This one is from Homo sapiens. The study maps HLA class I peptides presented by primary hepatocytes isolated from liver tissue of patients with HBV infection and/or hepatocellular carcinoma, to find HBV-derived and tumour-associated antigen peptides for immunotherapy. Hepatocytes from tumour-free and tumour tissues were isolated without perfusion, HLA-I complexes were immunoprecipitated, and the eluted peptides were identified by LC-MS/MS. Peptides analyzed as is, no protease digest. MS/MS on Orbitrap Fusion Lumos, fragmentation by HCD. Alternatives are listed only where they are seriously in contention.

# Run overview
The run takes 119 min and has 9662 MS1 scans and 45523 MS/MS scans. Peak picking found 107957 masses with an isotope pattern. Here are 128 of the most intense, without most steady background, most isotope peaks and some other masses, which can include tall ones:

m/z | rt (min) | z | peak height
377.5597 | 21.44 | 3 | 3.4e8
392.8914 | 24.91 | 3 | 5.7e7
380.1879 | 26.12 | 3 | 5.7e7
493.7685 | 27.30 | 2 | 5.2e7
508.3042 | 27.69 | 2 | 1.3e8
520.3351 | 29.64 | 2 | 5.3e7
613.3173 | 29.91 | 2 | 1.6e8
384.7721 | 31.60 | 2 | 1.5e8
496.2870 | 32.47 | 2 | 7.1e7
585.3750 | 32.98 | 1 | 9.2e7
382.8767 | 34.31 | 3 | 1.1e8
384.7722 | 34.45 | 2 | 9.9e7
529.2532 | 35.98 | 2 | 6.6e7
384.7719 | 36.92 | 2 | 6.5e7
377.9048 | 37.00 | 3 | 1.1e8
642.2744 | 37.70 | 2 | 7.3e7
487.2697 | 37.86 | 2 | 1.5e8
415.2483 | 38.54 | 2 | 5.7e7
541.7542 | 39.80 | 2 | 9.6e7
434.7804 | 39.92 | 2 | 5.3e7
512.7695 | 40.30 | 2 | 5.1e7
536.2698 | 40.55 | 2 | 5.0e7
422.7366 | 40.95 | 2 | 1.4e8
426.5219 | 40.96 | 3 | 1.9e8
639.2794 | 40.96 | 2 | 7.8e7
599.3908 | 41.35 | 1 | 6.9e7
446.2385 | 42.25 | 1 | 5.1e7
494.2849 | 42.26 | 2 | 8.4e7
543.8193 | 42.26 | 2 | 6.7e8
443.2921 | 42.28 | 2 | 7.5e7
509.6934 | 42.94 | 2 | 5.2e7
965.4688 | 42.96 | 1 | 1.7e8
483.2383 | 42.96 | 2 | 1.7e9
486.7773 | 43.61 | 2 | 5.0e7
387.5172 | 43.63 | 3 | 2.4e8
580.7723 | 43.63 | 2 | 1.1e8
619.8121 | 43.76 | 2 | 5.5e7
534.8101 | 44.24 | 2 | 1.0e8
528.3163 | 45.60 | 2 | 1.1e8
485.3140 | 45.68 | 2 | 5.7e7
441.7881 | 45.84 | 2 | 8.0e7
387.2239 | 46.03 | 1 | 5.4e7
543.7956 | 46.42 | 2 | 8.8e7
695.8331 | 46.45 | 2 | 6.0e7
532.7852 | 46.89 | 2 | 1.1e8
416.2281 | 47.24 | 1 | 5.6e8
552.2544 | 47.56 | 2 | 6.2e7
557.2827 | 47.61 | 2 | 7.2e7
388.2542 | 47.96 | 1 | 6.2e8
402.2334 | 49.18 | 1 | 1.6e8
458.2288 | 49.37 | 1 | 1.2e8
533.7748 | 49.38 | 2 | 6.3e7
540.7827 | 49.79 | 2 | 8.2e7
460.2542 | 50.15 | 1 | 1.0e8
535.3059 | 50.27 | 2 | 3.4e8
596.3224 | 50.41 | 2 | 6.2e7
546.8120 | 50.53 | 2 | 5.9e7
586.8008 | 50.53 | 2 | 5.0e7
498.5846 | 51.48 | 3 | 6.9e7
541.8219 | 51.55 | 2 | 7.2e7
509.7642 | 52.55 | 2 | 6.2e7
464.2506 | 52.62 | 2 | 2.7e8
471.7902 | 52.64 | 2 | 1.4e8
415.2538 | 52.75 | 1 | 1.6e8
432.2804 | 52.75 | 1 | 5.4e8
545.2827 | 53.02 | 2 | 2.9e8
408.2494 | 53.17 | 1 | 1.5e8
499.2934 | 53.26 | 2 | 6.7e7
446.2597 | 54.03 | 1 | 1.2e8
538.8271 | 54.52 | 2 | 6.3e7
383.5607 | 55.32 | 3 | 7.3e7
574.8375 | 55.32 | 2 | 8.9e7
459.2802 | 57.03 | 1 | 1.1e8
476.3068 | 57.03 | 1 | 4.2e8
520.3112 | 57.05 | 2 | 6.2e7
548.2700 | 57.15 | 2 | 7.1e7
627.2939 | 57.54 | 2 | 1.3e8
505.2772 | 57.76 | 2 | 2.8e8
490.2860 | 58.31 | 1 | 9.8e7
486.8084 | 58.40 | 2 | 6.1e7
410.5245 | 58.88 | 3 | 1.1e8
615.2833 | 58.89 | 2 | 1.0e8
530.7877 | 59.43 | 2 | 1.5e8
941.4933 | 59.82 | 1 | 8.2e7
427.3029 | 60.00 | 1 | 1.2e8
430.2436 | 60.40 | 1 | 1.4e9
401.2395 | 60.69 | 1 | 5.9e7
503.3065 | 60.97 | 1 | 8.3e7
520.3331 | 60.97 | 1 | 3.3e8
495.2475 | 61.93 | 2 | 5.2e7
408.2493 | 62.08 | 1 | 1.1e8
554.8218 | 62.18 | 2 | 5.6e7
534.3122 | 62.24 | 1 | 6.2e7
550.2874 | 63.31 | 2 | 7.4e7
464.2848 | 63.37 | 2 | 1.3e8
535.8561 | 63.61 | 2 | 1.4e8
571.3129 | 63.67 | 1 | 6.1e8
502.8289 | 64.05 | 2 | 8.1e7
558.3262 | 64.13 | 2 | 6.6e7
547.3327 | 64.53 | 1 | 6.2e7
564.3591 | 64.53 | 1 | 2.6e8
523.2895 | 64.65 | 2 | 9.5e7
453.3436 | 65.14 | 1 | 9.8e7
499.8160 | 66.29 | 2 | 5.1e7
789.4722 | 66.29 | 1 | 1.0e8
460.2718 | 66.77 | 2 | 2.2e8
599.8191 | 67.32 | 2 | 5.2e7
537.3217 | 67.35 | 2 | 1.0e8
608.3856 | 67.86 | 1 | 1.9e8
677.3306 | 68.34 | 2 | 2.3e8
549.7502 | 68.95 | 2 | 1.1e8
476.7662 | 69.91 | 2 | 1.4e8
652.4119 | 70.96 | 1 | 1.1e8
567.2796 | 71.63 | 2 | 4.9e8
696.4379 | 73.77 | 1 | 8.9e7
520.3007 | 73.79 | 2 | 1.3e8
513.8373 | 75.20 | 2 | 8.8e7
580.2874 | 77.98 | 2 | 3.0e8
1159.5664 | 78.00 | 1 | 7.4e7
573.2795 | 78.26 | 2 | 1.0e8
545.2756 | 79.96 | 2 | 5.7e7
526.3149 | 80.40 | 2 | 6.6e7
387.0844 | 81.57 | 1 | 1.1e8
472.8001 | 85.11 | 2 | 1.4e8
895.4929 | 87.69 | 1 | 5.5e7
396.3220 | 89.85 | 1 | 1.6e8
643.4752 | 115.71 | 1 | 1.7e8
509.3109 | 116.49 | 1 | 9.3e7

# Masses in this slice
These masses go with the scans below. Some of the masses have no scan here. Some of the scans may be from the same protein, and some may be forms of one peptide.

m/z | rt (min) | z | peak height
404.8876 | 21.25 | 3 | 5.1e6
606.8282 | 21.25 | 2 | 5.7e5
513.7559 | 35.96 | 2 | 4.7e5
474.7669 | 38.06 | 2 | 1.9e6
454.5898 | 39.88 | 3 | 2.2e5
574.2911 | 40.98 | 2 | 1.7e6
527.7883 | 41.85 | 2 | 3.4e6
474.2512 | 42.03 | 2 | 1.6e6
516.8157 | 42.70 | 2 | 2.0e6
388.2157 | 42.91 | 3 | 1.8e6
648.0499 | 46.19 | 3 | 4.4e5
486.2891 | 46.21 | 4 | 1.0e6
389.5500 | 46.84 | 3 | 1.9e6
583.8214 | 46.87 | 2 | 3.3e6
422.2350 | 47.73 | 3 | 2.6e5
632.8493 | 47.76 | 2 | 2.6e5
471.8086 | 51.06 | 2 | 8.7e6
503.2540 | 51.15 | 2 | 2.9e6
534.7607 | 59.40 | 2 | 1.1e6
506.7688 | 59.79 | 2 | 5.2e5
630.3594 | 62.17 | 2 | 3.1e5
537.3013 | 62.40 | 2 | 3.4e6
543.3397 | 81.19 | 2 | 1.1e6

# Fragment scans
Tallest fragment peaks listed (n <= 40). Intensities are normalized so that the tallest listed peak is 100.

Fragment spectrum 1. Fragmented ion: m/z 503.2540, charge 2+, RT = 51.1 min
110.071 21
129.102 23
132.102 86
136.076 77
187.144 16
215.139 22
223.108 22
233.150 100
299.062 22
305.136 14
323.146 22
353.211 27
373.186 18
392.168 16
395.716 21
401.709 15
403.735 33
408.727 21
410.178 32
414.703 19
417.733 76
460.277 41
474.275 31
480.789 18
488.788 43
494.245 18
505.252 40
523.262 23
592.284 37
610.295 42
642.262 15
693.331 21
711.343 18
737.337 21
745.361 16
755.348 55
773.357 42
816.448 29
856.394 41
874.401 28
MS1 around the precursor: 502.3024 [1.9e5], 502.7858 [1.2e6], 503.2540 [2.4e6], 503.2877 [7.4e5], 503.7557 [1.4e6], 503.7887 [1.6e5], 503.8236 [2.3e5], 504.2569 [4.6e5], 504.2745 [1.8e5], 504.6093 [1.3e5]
Interpretation: GQHSISYTL
P(correct): 99%
From: E3 ubiquitin-protein ligase pellino homolog 2 (PELI2, Q9HAT8) (or a close relative)
What each peak is: Imm-H = 110.07, y_1 = 132.10, Imm-Y = 136.08, y_2-H2O = 215.14, y_2 = 233.15, b_3-H2O = 305.14, b_3 = 323.15, b_4-H2O = 392.17, y_7-H2O++ = 401.71, b_4 = 410.18, precursor-H2O++ = 494.25, b_5-H2O = 505.25, b_5 = 523.26, b_6-H2O = 592.28, b_6 = 610.30, a_7 = 745.36, b_7-H2O = 755.35, b_7 = 773.36, b_8-H2O = 856.39, b_8 = 874.40

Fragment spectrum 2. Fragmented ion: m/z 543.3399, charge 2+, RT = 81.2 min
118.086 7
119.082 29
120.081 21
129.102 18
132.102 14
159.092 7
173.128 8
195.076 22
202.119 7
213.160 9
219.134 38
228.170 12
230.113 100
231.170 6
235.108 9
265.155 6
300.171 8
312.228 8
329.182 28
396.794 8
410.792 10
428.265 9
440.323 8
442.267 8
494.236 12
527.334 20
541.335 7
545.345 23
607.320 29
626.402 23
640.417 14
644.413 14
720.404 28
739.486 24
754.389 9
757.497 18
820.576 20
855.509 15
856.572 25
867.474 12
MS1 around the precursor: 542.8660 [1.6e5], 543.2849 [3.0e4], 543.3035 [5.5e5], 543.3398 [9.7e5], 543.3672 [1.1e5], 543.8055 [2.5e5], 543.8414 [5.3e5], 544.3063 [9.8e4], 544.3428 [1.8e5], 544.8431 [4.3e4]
Interpretation: TQVLVKWLV
P(correct): 98%
From: V-set and immunoglobulin domain-containing protein 4 (VSIG4, Q9Y279)
What each peak is: y_1 = 118.09, Imm-W = 159.09, a_2 = 202.12, y_2-H2O = 213.16, b_2 = 230.11, y_2 = 231.17, int. VLV = 312.23, b_3 = 329.18, int. KWL = 428.27, int. VLVK = 440.32, b_4 = 442.27, y_4-H2O = 527.33, b_5 = 541.34, y_4 = 545.35, y_5 = 644.41, y_6 = 757.50, b_7 = 855.51, y_7 = 856.57
Likely interfering peptide: IQHDLIFSL (2+, m/z 543.30): y_1 = 132.10, y_2 = 219.13, b_4 = 494.24, b_5 = 607.32, b_6 = 720.40, b_7 = 867.47

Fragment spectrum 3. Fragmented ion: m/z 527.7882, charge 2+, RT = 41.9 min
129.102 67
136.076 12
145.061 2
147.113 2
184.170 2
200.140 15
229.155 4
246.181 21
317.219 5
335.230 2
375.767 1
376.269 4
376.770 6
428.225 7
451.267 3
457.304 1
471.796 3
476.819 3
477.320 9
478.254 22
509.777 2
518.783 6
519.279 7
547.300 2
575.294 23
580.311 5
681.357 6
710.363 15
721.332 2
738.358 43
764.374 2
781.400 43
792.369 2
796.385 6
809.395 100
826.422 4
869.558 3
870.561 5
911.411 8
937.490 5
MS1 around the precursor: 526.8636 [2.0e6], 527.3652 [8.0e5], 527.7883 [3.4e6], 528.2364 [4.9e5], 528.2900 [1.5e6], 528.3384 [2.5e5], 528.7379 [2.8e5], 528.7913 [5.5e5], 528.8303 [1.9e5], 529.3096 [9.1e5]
Interpretation: RAAEFYAKV
P(correct): 99%
From: 1-acyl-sn-glycerol-3-phosphate acyltransferase beta (AGPAT2, O15120)
What each peak is: Imm-Y = 136.08, int. AK = 200.14, y_2-NH3 = 229.16, y_2 = 246.18, y_3 = 317.22, b_4 = 428.23, precursor-H2O++ = 518.78, precursor-NH3++ = 519.28, a_5 = 547.30, b_5 = 575.29, a_6 = 710.36, b_6-NH3 = 721.33, b_6 = 738.36, a_7 = 781.40, b_7-NH3 = 792.37, b_7 = 809.40, b_8 = 937.49
Likely interfering peptide: GSDDTELRY (2+, m/z 528.24): b_2 = 145.06, y_3 = 451.27, y_4 = 580.31, y_5 = 681.36, y_6 = 796.39, y_7 = 911.41

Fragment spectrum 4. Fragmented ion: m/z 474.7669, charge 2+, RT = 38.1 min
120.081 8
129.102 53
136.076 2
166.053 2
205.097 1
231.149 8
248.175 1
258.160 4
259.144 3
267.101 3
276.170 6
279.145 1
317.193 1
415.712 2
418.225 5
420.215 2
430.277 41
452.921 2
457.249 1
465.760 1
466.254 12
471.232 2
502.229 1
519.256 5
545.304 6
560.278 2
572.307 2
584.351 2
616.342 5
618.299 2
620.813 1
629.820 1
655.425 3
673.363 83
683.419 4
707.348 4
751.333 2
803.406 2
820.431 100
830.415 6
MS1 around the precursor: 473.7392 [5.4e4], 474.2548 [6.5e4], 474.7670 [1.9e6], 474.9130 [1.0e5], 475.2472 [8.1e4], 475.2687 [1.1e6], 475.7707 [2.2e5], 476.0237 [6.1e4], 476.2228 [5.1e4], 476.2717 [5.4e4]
Interpretation: KFGADARAL
P(correct): 99%
From: 60 kDa heat shock protein, mitochondrial (HSPD1, P10809)
What each peak is: Imm-F = 120.08, int. FG = 205.10, a_2 = 248.18, b_2-H2O = 258.16, b_2-NH3 = 259.14, b_2 = 276.17, y_4 = 430.28, precursor-H2O++ = 465.76, precursor-NH3++ = 466.25, b_5-NH3 = 502.23, b_5 = 519.26, y_5 = 545.30, y_6 = 616.34, y_7 = 673.36, y_8-NH3 = 803.41, y_8 = 820.43

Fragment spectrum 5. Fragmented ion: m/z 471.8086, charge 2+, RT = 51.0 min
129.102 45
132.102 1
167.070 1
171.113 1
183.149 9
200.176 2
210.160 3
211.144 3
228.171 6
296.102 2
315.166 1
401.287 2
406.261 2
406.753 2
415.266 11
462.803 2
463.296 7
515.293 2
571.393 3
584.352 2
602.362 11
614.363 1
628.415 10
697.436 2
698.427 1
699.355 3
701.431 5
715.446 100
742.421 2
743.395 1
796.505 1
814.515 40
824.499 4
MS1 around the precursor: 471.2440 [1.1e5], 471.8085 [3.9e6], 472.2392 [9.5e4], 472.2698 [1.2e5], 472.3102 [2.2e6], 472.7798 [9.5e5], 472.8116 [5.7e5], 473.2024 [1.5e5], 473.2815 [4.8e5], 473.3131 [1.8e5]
Interpretation: KVSGGILRI
P(correct): 99%
From: Egl nine homolog 1 (EGLN1, Q9GZT9)
What each peak is: y_1 = 132.10, int. GI = 171.11, a_2 = 200.18, b_2-H2O = 210.16, b_2-NH3 = 211.14, b_2 = 228.17, int. SGGI = 315.17, y_3 = 401.29, b_8++ = 406.26, precursor-H2O++ = 462.80, precursor-NH3++ = 463.30, y_5 = 571.39, y_6 = 628.42, y_7-H2O = 697.44, y_7-NH3 = 698.43, y_7 = 715.45, y_8-H2O = 796.51, y_8 = 814.52

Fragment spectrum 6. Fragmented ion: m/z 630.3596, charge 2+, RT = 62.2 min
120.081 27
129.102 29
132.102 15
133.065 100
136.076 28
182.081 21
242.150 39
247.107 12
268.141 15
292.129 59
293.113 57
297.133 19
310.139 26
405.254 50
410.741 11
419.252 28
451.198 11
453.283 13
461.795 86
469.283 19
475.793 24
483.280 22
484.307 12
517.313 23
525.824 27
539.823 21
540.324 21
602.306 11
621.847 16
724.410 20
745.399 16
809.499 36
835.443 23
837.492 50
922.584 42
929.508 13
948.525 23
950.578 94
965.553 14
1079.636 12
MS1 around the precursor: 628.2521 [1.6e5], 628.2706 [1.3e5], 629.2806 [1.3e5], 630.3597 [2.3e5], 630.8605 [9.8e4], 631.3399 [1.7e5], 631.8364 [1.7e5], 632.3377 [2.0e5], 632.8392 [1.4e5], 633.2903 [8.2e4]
Interpretation: [Gln->pyro-Glu]-QRLKTNILQY
P(correct): 95%
From: Retinoblastoma-associated protein (RB1, P06400)
What each peak is: Imm-Y = 136.08, y_1 = 182.08, b_2 = 268.14, y_2-H2O = 292.13, y_2-NH3 = 293.11, y_2 = 310.14, b_7-NH3++ = 410.74, b_7++ = 419.25, b_8++ = 475.79, b_9++ = 539.82, b_9++ isotope = 540.32, precursor-NH3++ = 621.85, b_6 = 724.41, a_7 = 809.50, b_7 = 837.49, a_8 = 922.58, b_8 = 950.58

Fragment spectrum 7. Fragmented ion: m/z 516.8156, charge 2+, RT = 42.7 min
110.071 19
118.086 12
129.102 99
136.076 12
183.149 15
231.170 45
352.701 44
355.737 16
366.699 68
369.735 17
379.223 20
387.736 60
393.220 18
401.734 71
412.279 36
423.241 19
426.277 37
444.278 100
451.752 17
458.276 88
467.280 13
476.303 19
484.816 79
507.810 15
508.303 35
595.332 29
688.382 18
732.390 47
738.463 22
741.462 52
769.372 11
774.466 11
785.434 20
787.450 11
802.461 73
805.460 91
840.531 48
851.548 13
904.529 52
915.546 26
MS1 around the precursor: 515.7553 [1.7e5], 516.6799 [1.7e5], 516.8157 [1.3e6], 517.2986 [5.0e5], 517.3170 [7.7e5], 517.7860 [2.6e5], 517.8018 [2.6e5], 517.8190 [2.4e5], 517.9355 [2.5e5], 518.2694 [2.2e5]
Interpretation: KVTRM[Oxidation]GLLV
P(correct): 85%
Also possible: none of these (confidence 15%)
What each peak is: y_1 = 118.09, y_2 = 231.17, b_7-NH3++ = 393.22, b_7++ = 401.73, b_8++ = 458.28, precursor-CH4SO++ = 484.82, precursor-H2O++ = 507.81, precursor-NH3++ = 508.30, b_7-CH4SO = 738.46, y_7-CH4SO = 741.46, a_7 = 774.47, b_7-NH3 = 785.43, y_7-H2O = 787.45, b_7 = 802.46, y_7 = 805.46, y_8-CH4SO = 840.53, b_8-CH4SO = 851.55, y_8 = 904.53, b_8 = 915.55

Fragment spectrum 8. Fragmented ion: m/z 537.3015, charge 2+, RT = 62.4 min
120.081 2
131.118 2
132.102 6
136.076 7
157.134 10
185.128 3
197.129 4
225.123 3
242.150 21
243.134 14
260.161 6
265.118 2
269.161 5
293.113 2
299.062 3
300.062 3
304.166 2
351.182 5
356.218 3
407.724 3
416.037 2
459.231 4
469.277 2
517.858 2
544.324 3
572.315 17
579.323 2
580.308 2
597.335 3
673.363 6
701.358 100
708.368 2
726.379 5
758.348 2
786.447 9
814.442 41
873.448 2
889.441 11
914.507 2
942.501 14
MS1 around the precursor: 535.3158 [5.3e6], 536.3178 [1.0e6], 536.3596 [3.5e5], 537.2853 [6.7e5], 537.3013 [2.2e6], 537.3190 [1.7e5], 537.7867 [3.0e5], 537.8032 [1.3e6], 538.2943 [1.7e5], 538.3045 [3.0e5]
Interpretation: RQSSLELQL
P(correct): 99%
From: Mediator of RNA polymerase II transcription subunit 12 (MED12, Q93074)
What each peak is: y_1 = 132.10, y_2-H2O = 242.15, y_2-NH3 = 243.13, y_2 = 260.16, b_6++ = 351.18, y_3-NH3 = 356.22, b_7++ = 407.72, b_4 = 459.23, a_5 = 544.32, b_5 = 572.32, a_6 = 673.36, b_6 = 701.36, a_7 = 786.45, b_7 = 814.44, a_8 = 914.51, b_8 = 942.50
Likely interfering peptide: ALYEQSLHI (2+, m/z 537.28): b_2 = 185.13, y_2 = 269.16, y_4 = 469.28, y_5 = 597.34, y_6 = 726.38, y_7 = 889.44

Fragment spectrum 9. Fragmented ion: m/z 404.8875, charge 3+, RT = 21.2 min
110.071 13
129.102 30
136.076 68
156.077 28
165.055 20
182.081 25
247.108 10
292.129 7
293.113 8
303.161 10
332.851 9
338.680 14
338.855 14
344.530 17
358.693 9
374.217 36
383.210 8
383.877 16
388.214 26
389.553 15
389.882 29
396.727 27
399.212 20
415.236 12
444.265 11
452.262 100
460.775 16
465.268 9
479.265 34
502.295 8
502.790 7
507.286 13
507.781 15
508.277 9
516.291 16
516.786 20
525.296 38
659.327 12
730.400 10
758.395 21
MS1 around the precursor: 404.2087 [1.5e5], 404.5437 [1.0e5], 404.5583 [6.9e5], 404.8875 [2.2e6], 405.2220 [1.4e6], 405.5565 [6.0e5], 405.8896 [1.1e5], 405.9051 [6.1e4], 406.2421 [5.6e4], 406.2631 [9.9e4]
Interpretation: YRREAVKQY
P(correct): 99%
From: 6-phosphofructo-2-kinase/fructose-2,6-bisphosphatase 3 (PFKFB3, Q16875)
What each peak is: Imm-Y = 136.08, y_1 = 182.08, y_2-H2O = 292.13, y_2-NH3 = 293.11, b_4++ = 303.16, b_5++ = 338.68, b_6++ = 388.21, precursor-NH3+++ = 399.21, b_7++ = 452.26, b_8-H2O++ = 507.29, b_8-NH3++ = 507.78, b_8++ = 516.29, y_8-NH3++ = 516.79, y_8++ = 525.30, b_5-NH3 = 659.33, b_6-NH3 = 758.40

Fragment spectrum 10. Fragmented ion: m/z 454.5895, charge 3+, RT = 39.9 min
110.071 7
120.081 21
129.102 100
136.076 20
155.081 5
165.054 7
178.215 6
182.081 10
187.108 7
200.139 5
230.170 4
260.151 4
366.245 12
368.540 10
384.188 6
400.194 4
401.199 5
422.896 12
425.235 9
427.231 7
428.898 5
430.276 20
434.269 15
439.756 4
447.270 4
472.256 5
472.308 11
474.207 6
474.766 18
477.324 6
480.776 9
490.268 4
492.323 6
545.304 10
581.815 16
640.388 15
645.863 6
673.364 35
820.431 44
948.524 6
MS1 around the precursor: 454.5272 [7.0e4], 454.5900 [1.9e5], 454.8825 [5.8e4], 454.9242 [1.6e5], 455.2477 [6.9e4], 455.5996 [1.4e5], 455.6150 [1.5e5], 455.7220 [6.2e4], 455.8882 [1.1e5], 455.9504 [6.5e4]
Relative to scan 4, this peptide measures about 413.23 Da heavier. The peaks in common include that scan's y_4, y_5, y_7 and y_8.
Interpretation: AKDVKFGADARAL
P(correct): 99%
From: 60 kDa heat shock protein, mitochondrial (HSPD1, P10809)
What each peak is: Imm-F = 120.08, b_2 = 200.14, y_4 = 430.28, y_9++ = 474.77, int. DVKF = 490.27, y_5 = 545.30, y_11++ = 581.82, y_12++ = 645.86, y_7 = 673.36, y_8 = 820.43, y_9 = 948.52

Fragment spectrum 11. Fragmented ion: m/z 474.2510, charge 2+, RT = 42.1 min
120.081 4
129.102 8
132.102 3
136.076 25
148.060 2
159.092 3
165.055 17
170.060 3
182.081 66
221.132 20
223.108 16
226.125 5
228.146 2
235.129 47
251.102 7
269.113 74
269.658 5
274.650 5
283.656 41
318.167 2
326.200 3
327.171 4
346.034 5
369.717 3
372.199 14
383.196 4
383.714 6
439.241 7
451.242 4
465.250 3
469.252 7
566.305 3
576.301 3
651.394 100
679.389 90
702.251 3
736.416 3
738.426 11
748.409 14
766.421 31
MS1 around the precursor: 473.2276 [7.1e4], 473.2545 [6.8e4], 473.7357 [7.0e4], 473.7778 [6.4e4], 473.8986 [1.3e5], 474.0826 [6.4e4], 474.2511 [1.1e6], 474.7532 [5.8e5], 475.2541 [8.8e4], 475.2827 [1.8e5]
Interpretation: ARGSPPISY
P(correct): 99%
From: V-set and immunoglobulin domain-containing protein 4 (VSIG4, Q9Y279)
What each peak is: Imm-Y = 136.08, y_1 = 182.08, b_5-H2O++ = 226.13, b_2 = 228.15, b_5++ = 235.13, y_2-H2O = 251.10, y_2 = 269.11, b_6-H2O++ = 274.65, b_6++ = 283.66, b_4 = 372.20, b_8++ = 383.71, b_5-H2O = 451.24, precursor-H2O++ = 465.25, b_5 = 469.25, b_6 = 566.31, y_5 = 576.30, a_7 = 651.39, b_7 = 679.39, a_8 = 738.43, b_8-H2O = 748.41, b_8 = 766.42

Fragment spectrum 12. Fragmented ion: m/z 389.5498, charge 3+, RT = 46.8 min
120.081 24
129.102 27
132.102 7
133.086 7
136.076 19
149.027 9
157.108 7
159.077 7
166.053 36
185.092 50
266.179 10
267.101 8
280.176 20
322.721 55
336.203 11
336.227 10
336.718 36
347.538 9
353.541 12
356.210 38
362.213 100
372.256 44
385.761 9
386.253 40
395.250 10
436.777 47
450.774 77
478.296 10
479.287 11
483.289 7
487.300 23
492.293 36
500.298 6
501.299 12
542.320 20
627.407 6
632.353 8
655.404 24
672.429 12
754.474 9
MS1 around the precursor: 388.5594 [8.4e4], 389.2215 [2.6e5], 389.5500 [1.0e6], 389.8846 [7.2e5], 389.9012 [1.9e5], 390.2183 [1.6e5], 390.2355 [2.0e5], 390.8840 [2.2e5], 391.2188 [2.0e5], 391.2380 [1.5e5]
Interpretation: RRVFIVETM[Oxidation]
P(correct): 99%
From: ATP-dependent 6-phosphofructokinase, liver type (PFKL, P17858)
What each peak is: Imm-F = 120.08, b_2++ = 157.11, y_1 = 166.05, y_2 = 267.10, b_4++ = 280.18, b_5++ = 336.72, b_6++ = 386.25, b_3-NH3 = 395.25, b_7++ = 450.77, b_8-H2O++ = 492.29, b_8++ = 501.30, b_4-NH3 = 542.32, b_5-NH3 = 655.40, b_5 = 672.43, b_6-NH3 = 754.47

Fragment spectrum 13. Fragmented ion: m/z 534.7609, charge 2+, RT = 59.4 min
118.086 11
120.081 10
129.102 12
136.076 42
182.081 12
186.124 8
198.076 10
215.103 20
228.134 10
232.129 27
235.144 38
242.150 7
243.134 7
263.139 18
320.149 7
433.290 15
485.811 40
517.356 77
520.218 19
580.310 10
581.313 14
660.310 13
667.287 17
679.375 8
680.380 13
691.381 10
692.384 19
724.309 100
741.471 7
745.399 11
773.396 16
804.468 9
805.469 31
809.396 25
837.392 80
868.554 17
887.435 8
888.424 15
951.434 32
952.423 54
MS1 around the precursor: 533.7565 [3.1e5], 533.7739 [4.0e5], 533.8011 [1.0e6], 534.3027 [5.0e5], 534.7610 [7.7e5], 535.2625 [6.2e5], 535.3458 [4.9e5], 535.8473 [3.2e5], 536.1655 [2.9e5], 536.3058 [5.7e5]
Interpretation: RTM[Oxidation]DFGLNV
P(correct): 99%
From: LIM domain kinase 1 (LIMK1, P53667)
What each peak is: y_1 = 118.09, Imm-F = 120.08, y_2-NH3 = 215.10, y_2 = 232.13, b_4 = 520.22, b_6-CH4SO = 660.31, b_5 = 667.29, b_6 = 724.31, b_7-CH4SO = 773.40, a_7 = 809.40, b_7 = 837.39, b_8-CH4SO = 887.44, b_8 = 951.43

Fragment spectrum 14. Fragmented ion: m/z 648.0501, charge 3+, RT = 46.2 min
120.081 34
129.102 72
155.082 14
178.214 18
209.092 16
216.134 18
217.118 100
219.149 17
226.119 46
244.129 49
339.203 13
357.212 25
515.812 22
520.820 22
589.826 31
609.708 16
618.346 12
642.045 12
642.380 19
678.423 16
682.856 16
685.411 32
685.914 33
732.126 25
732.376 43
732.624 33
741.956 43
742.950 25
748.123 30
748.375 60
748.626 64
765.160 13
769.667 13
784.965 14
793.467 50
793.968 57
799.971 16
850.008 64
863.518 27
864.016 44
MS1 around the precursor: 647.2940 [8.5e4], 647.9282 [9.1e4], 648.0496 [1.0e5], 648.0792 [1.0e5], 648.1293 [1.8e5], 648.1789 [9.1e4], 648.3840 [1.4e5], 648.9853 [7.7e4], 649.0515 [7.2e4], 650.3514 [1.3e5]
Interpretation: DKITELRVQKLSVSKPT
P(correct): 90%
From: V-set and immunoglobulin domain-containing protein 4 (VSIG4, Q9Y279)
What each peak is: a_2 = 216.13, y_2 = 217.12, b_2-H2O = 226.12, b_2 = 244.13, b_3-H2O = 339.20, b_3 = 357.21, y_16+++ = 609.71, y_6 = 618.35, precursor-H2O+++ = 642.05, precursor-NH3+++ = 642.38, y_12++ = 678.42, y_13++ = 742.95, y_14++ = 793.47, y_14++ isotope = 793.97, y_15++ = 850.01, b_15++ = 863.52, b_15++ isotope = 864.02

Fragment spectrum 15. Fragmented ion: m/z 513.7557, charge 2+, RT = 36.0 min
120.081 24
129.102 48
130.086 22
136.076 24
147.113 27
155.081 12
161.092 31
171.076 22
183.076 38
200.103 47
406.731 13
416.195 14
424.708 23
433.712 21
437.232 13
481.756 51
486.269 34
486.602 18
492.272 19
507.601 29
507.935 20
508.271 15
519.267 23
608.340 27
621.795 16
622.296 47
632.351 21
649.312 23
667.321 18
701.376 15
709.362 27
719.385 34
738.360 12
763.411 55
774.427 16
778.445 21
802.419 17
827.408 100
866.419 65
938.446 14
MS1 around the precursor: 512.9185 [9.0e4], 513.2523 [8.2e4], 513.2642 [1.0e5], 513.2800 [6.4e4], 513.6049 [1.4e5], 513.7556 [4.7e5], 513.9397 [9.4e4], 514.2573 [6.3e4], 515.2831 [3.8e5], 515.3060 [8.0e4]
Interpretation: AQYRISM[Oxidation]AA
P(correct): 99%
From: ATP-dependent 6-phosphofructokinase, liver type (PFKL, P17858)
What each peak is: Imm-Y = 136.08, y_2 = 161.09, b_2-NH3 = 183.08, b_2 = 200.10, b_7-H2O++ = 424.71, b_7++ = 433.71, precursor-CH4SO++ = 481.76, b_4 = 519.27, b_5 = 632.35, b_6-H2O = 701.38, b_6 = 719.39, y_7-CH4SO = 763.41, b_7-CH4SO = 802.42, y_7 = 827.41, b_7 = 866.42, y_8-NH3 = 938.45

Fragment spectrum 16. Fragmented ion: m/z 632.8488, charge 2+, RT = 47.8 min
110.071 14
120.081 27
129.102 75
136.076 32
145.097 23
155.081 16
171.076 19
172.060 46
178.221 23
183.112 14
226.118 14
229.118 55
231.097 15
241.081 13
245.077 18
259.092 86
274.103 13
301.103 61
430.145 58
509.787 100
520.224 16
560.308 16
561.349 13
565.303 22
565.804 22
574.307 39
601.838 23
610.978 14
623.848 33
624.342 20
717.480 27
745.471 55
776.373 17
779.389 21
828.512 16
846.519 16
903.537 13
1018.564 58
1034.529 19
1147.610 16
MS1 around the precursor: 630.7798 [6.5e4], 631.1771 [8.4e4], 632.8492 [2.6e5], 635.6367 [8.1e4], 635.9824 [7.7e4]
Interpretation: RLKYALTGDEV
P(correct): 99%
From: Small ribosomal subunit protein eS4, Y isoform 1 (RPS4Y1, P22090) (or a close relative)
What each peak is: Imm-Y = 136.08, y_2-H2O = 229.12, int. DE = 245.08, int. TGD = 274.10, b_9++ = 509.79, y_5 = 520.22, b_4 = 561.35, b_10-H2O++ = 565.30, b_10-H2O++ isotope = 565.80, b_10++ = 574.31, precursor-H2O++ = 623.85, a_6 = 717.48, b_6 = 745.47, b_7-H2O = 828.51, b_7 = 846.52, b_8 = 903.54, b_9 = 1018.56, b_10 = 1147.61

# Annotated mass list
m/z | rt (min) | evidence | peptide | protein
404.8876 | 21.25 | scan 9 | YRREAVKQY | PFKFB3
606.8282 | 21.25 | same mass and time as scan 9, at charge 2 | YRREAVKQY | PFKFB3
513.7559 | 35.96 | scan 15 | AQYRISM[Oxidation]AA | PFKL
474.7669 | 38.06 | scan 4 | KFGADARAL | HSPD1
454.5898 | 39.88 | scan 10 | AKDVKFGADARAL | HSPD1
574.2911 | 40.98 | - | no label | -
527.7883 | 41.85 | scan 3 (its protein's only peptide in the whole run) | RAAEFYAKV | AGPAT2 (rests on one peptide)
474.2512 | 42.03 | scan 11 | ARGSPPISY | VSIG4
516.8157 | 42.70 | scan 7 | KVTRM[Oxidation]GLLV | -
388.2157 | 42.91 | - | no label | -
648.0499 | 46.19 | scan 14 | DKITELRVQKLSVSKPT | VSIG4
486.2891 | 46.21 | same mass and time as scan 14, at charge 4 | DKITELRVQKLSVSKPT | VSIG4
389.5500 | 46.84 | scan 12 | RRVFIVETM[Oxidation] | PFKL
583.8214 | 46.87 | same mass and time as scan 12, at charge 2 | RRVFIVETM[Oxidation] | PFKL
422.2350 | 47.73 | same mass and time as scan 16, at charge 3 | RLKYALTGDEV | RPS4Y1 (or a close relative)
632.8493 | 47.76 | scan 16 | RLKYALTGDEV | RPS4Y1 (or a close relative)
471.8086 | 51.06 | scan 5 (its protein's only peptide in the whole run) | KVSGGILRI | EGLN1 (rests on one peptide)
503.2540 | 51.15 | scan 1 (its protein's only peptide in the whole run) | GQHSISYTL | PELI2 (or a close relative) (rests on one peptide)
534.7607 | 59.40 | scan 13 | RTM[Oxidation]DFGLNV | LIMK1
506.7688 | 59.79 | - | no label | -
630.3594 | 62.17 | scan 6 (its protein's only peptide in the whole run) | [Gln->pyro-Glu]-QRLKTNILQY | RB1 (rests on one peptide)
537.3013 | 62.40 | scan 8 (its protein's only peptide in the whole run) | RQSSLELQL | MED12 (rests on one peptide)
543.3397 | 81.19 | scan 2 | TQVLVKWLV | VSIG4

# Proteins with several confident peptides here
- Scans 2, 11 and 14: 3 peptides of V-set and immunoglobulin domain-containing protein 4 (VSIG4, Q9Y279). These scans cover residues 50-58, 128-144 and 167-175 of its 399 residues.
- Scans 4 and 10: 2 peptides of 60 kDa heat shock protein, mitochondrial (HSPD1, P10809). These scans cover residues 27-39 of its 573 residues.
- Scans 12 and 15: 2 peptides of ATP-dependent 6-phosphofructokinase, liver type (PFKL, P17858). These scans cover residues 564-572 and 752-760 of its 780 residues.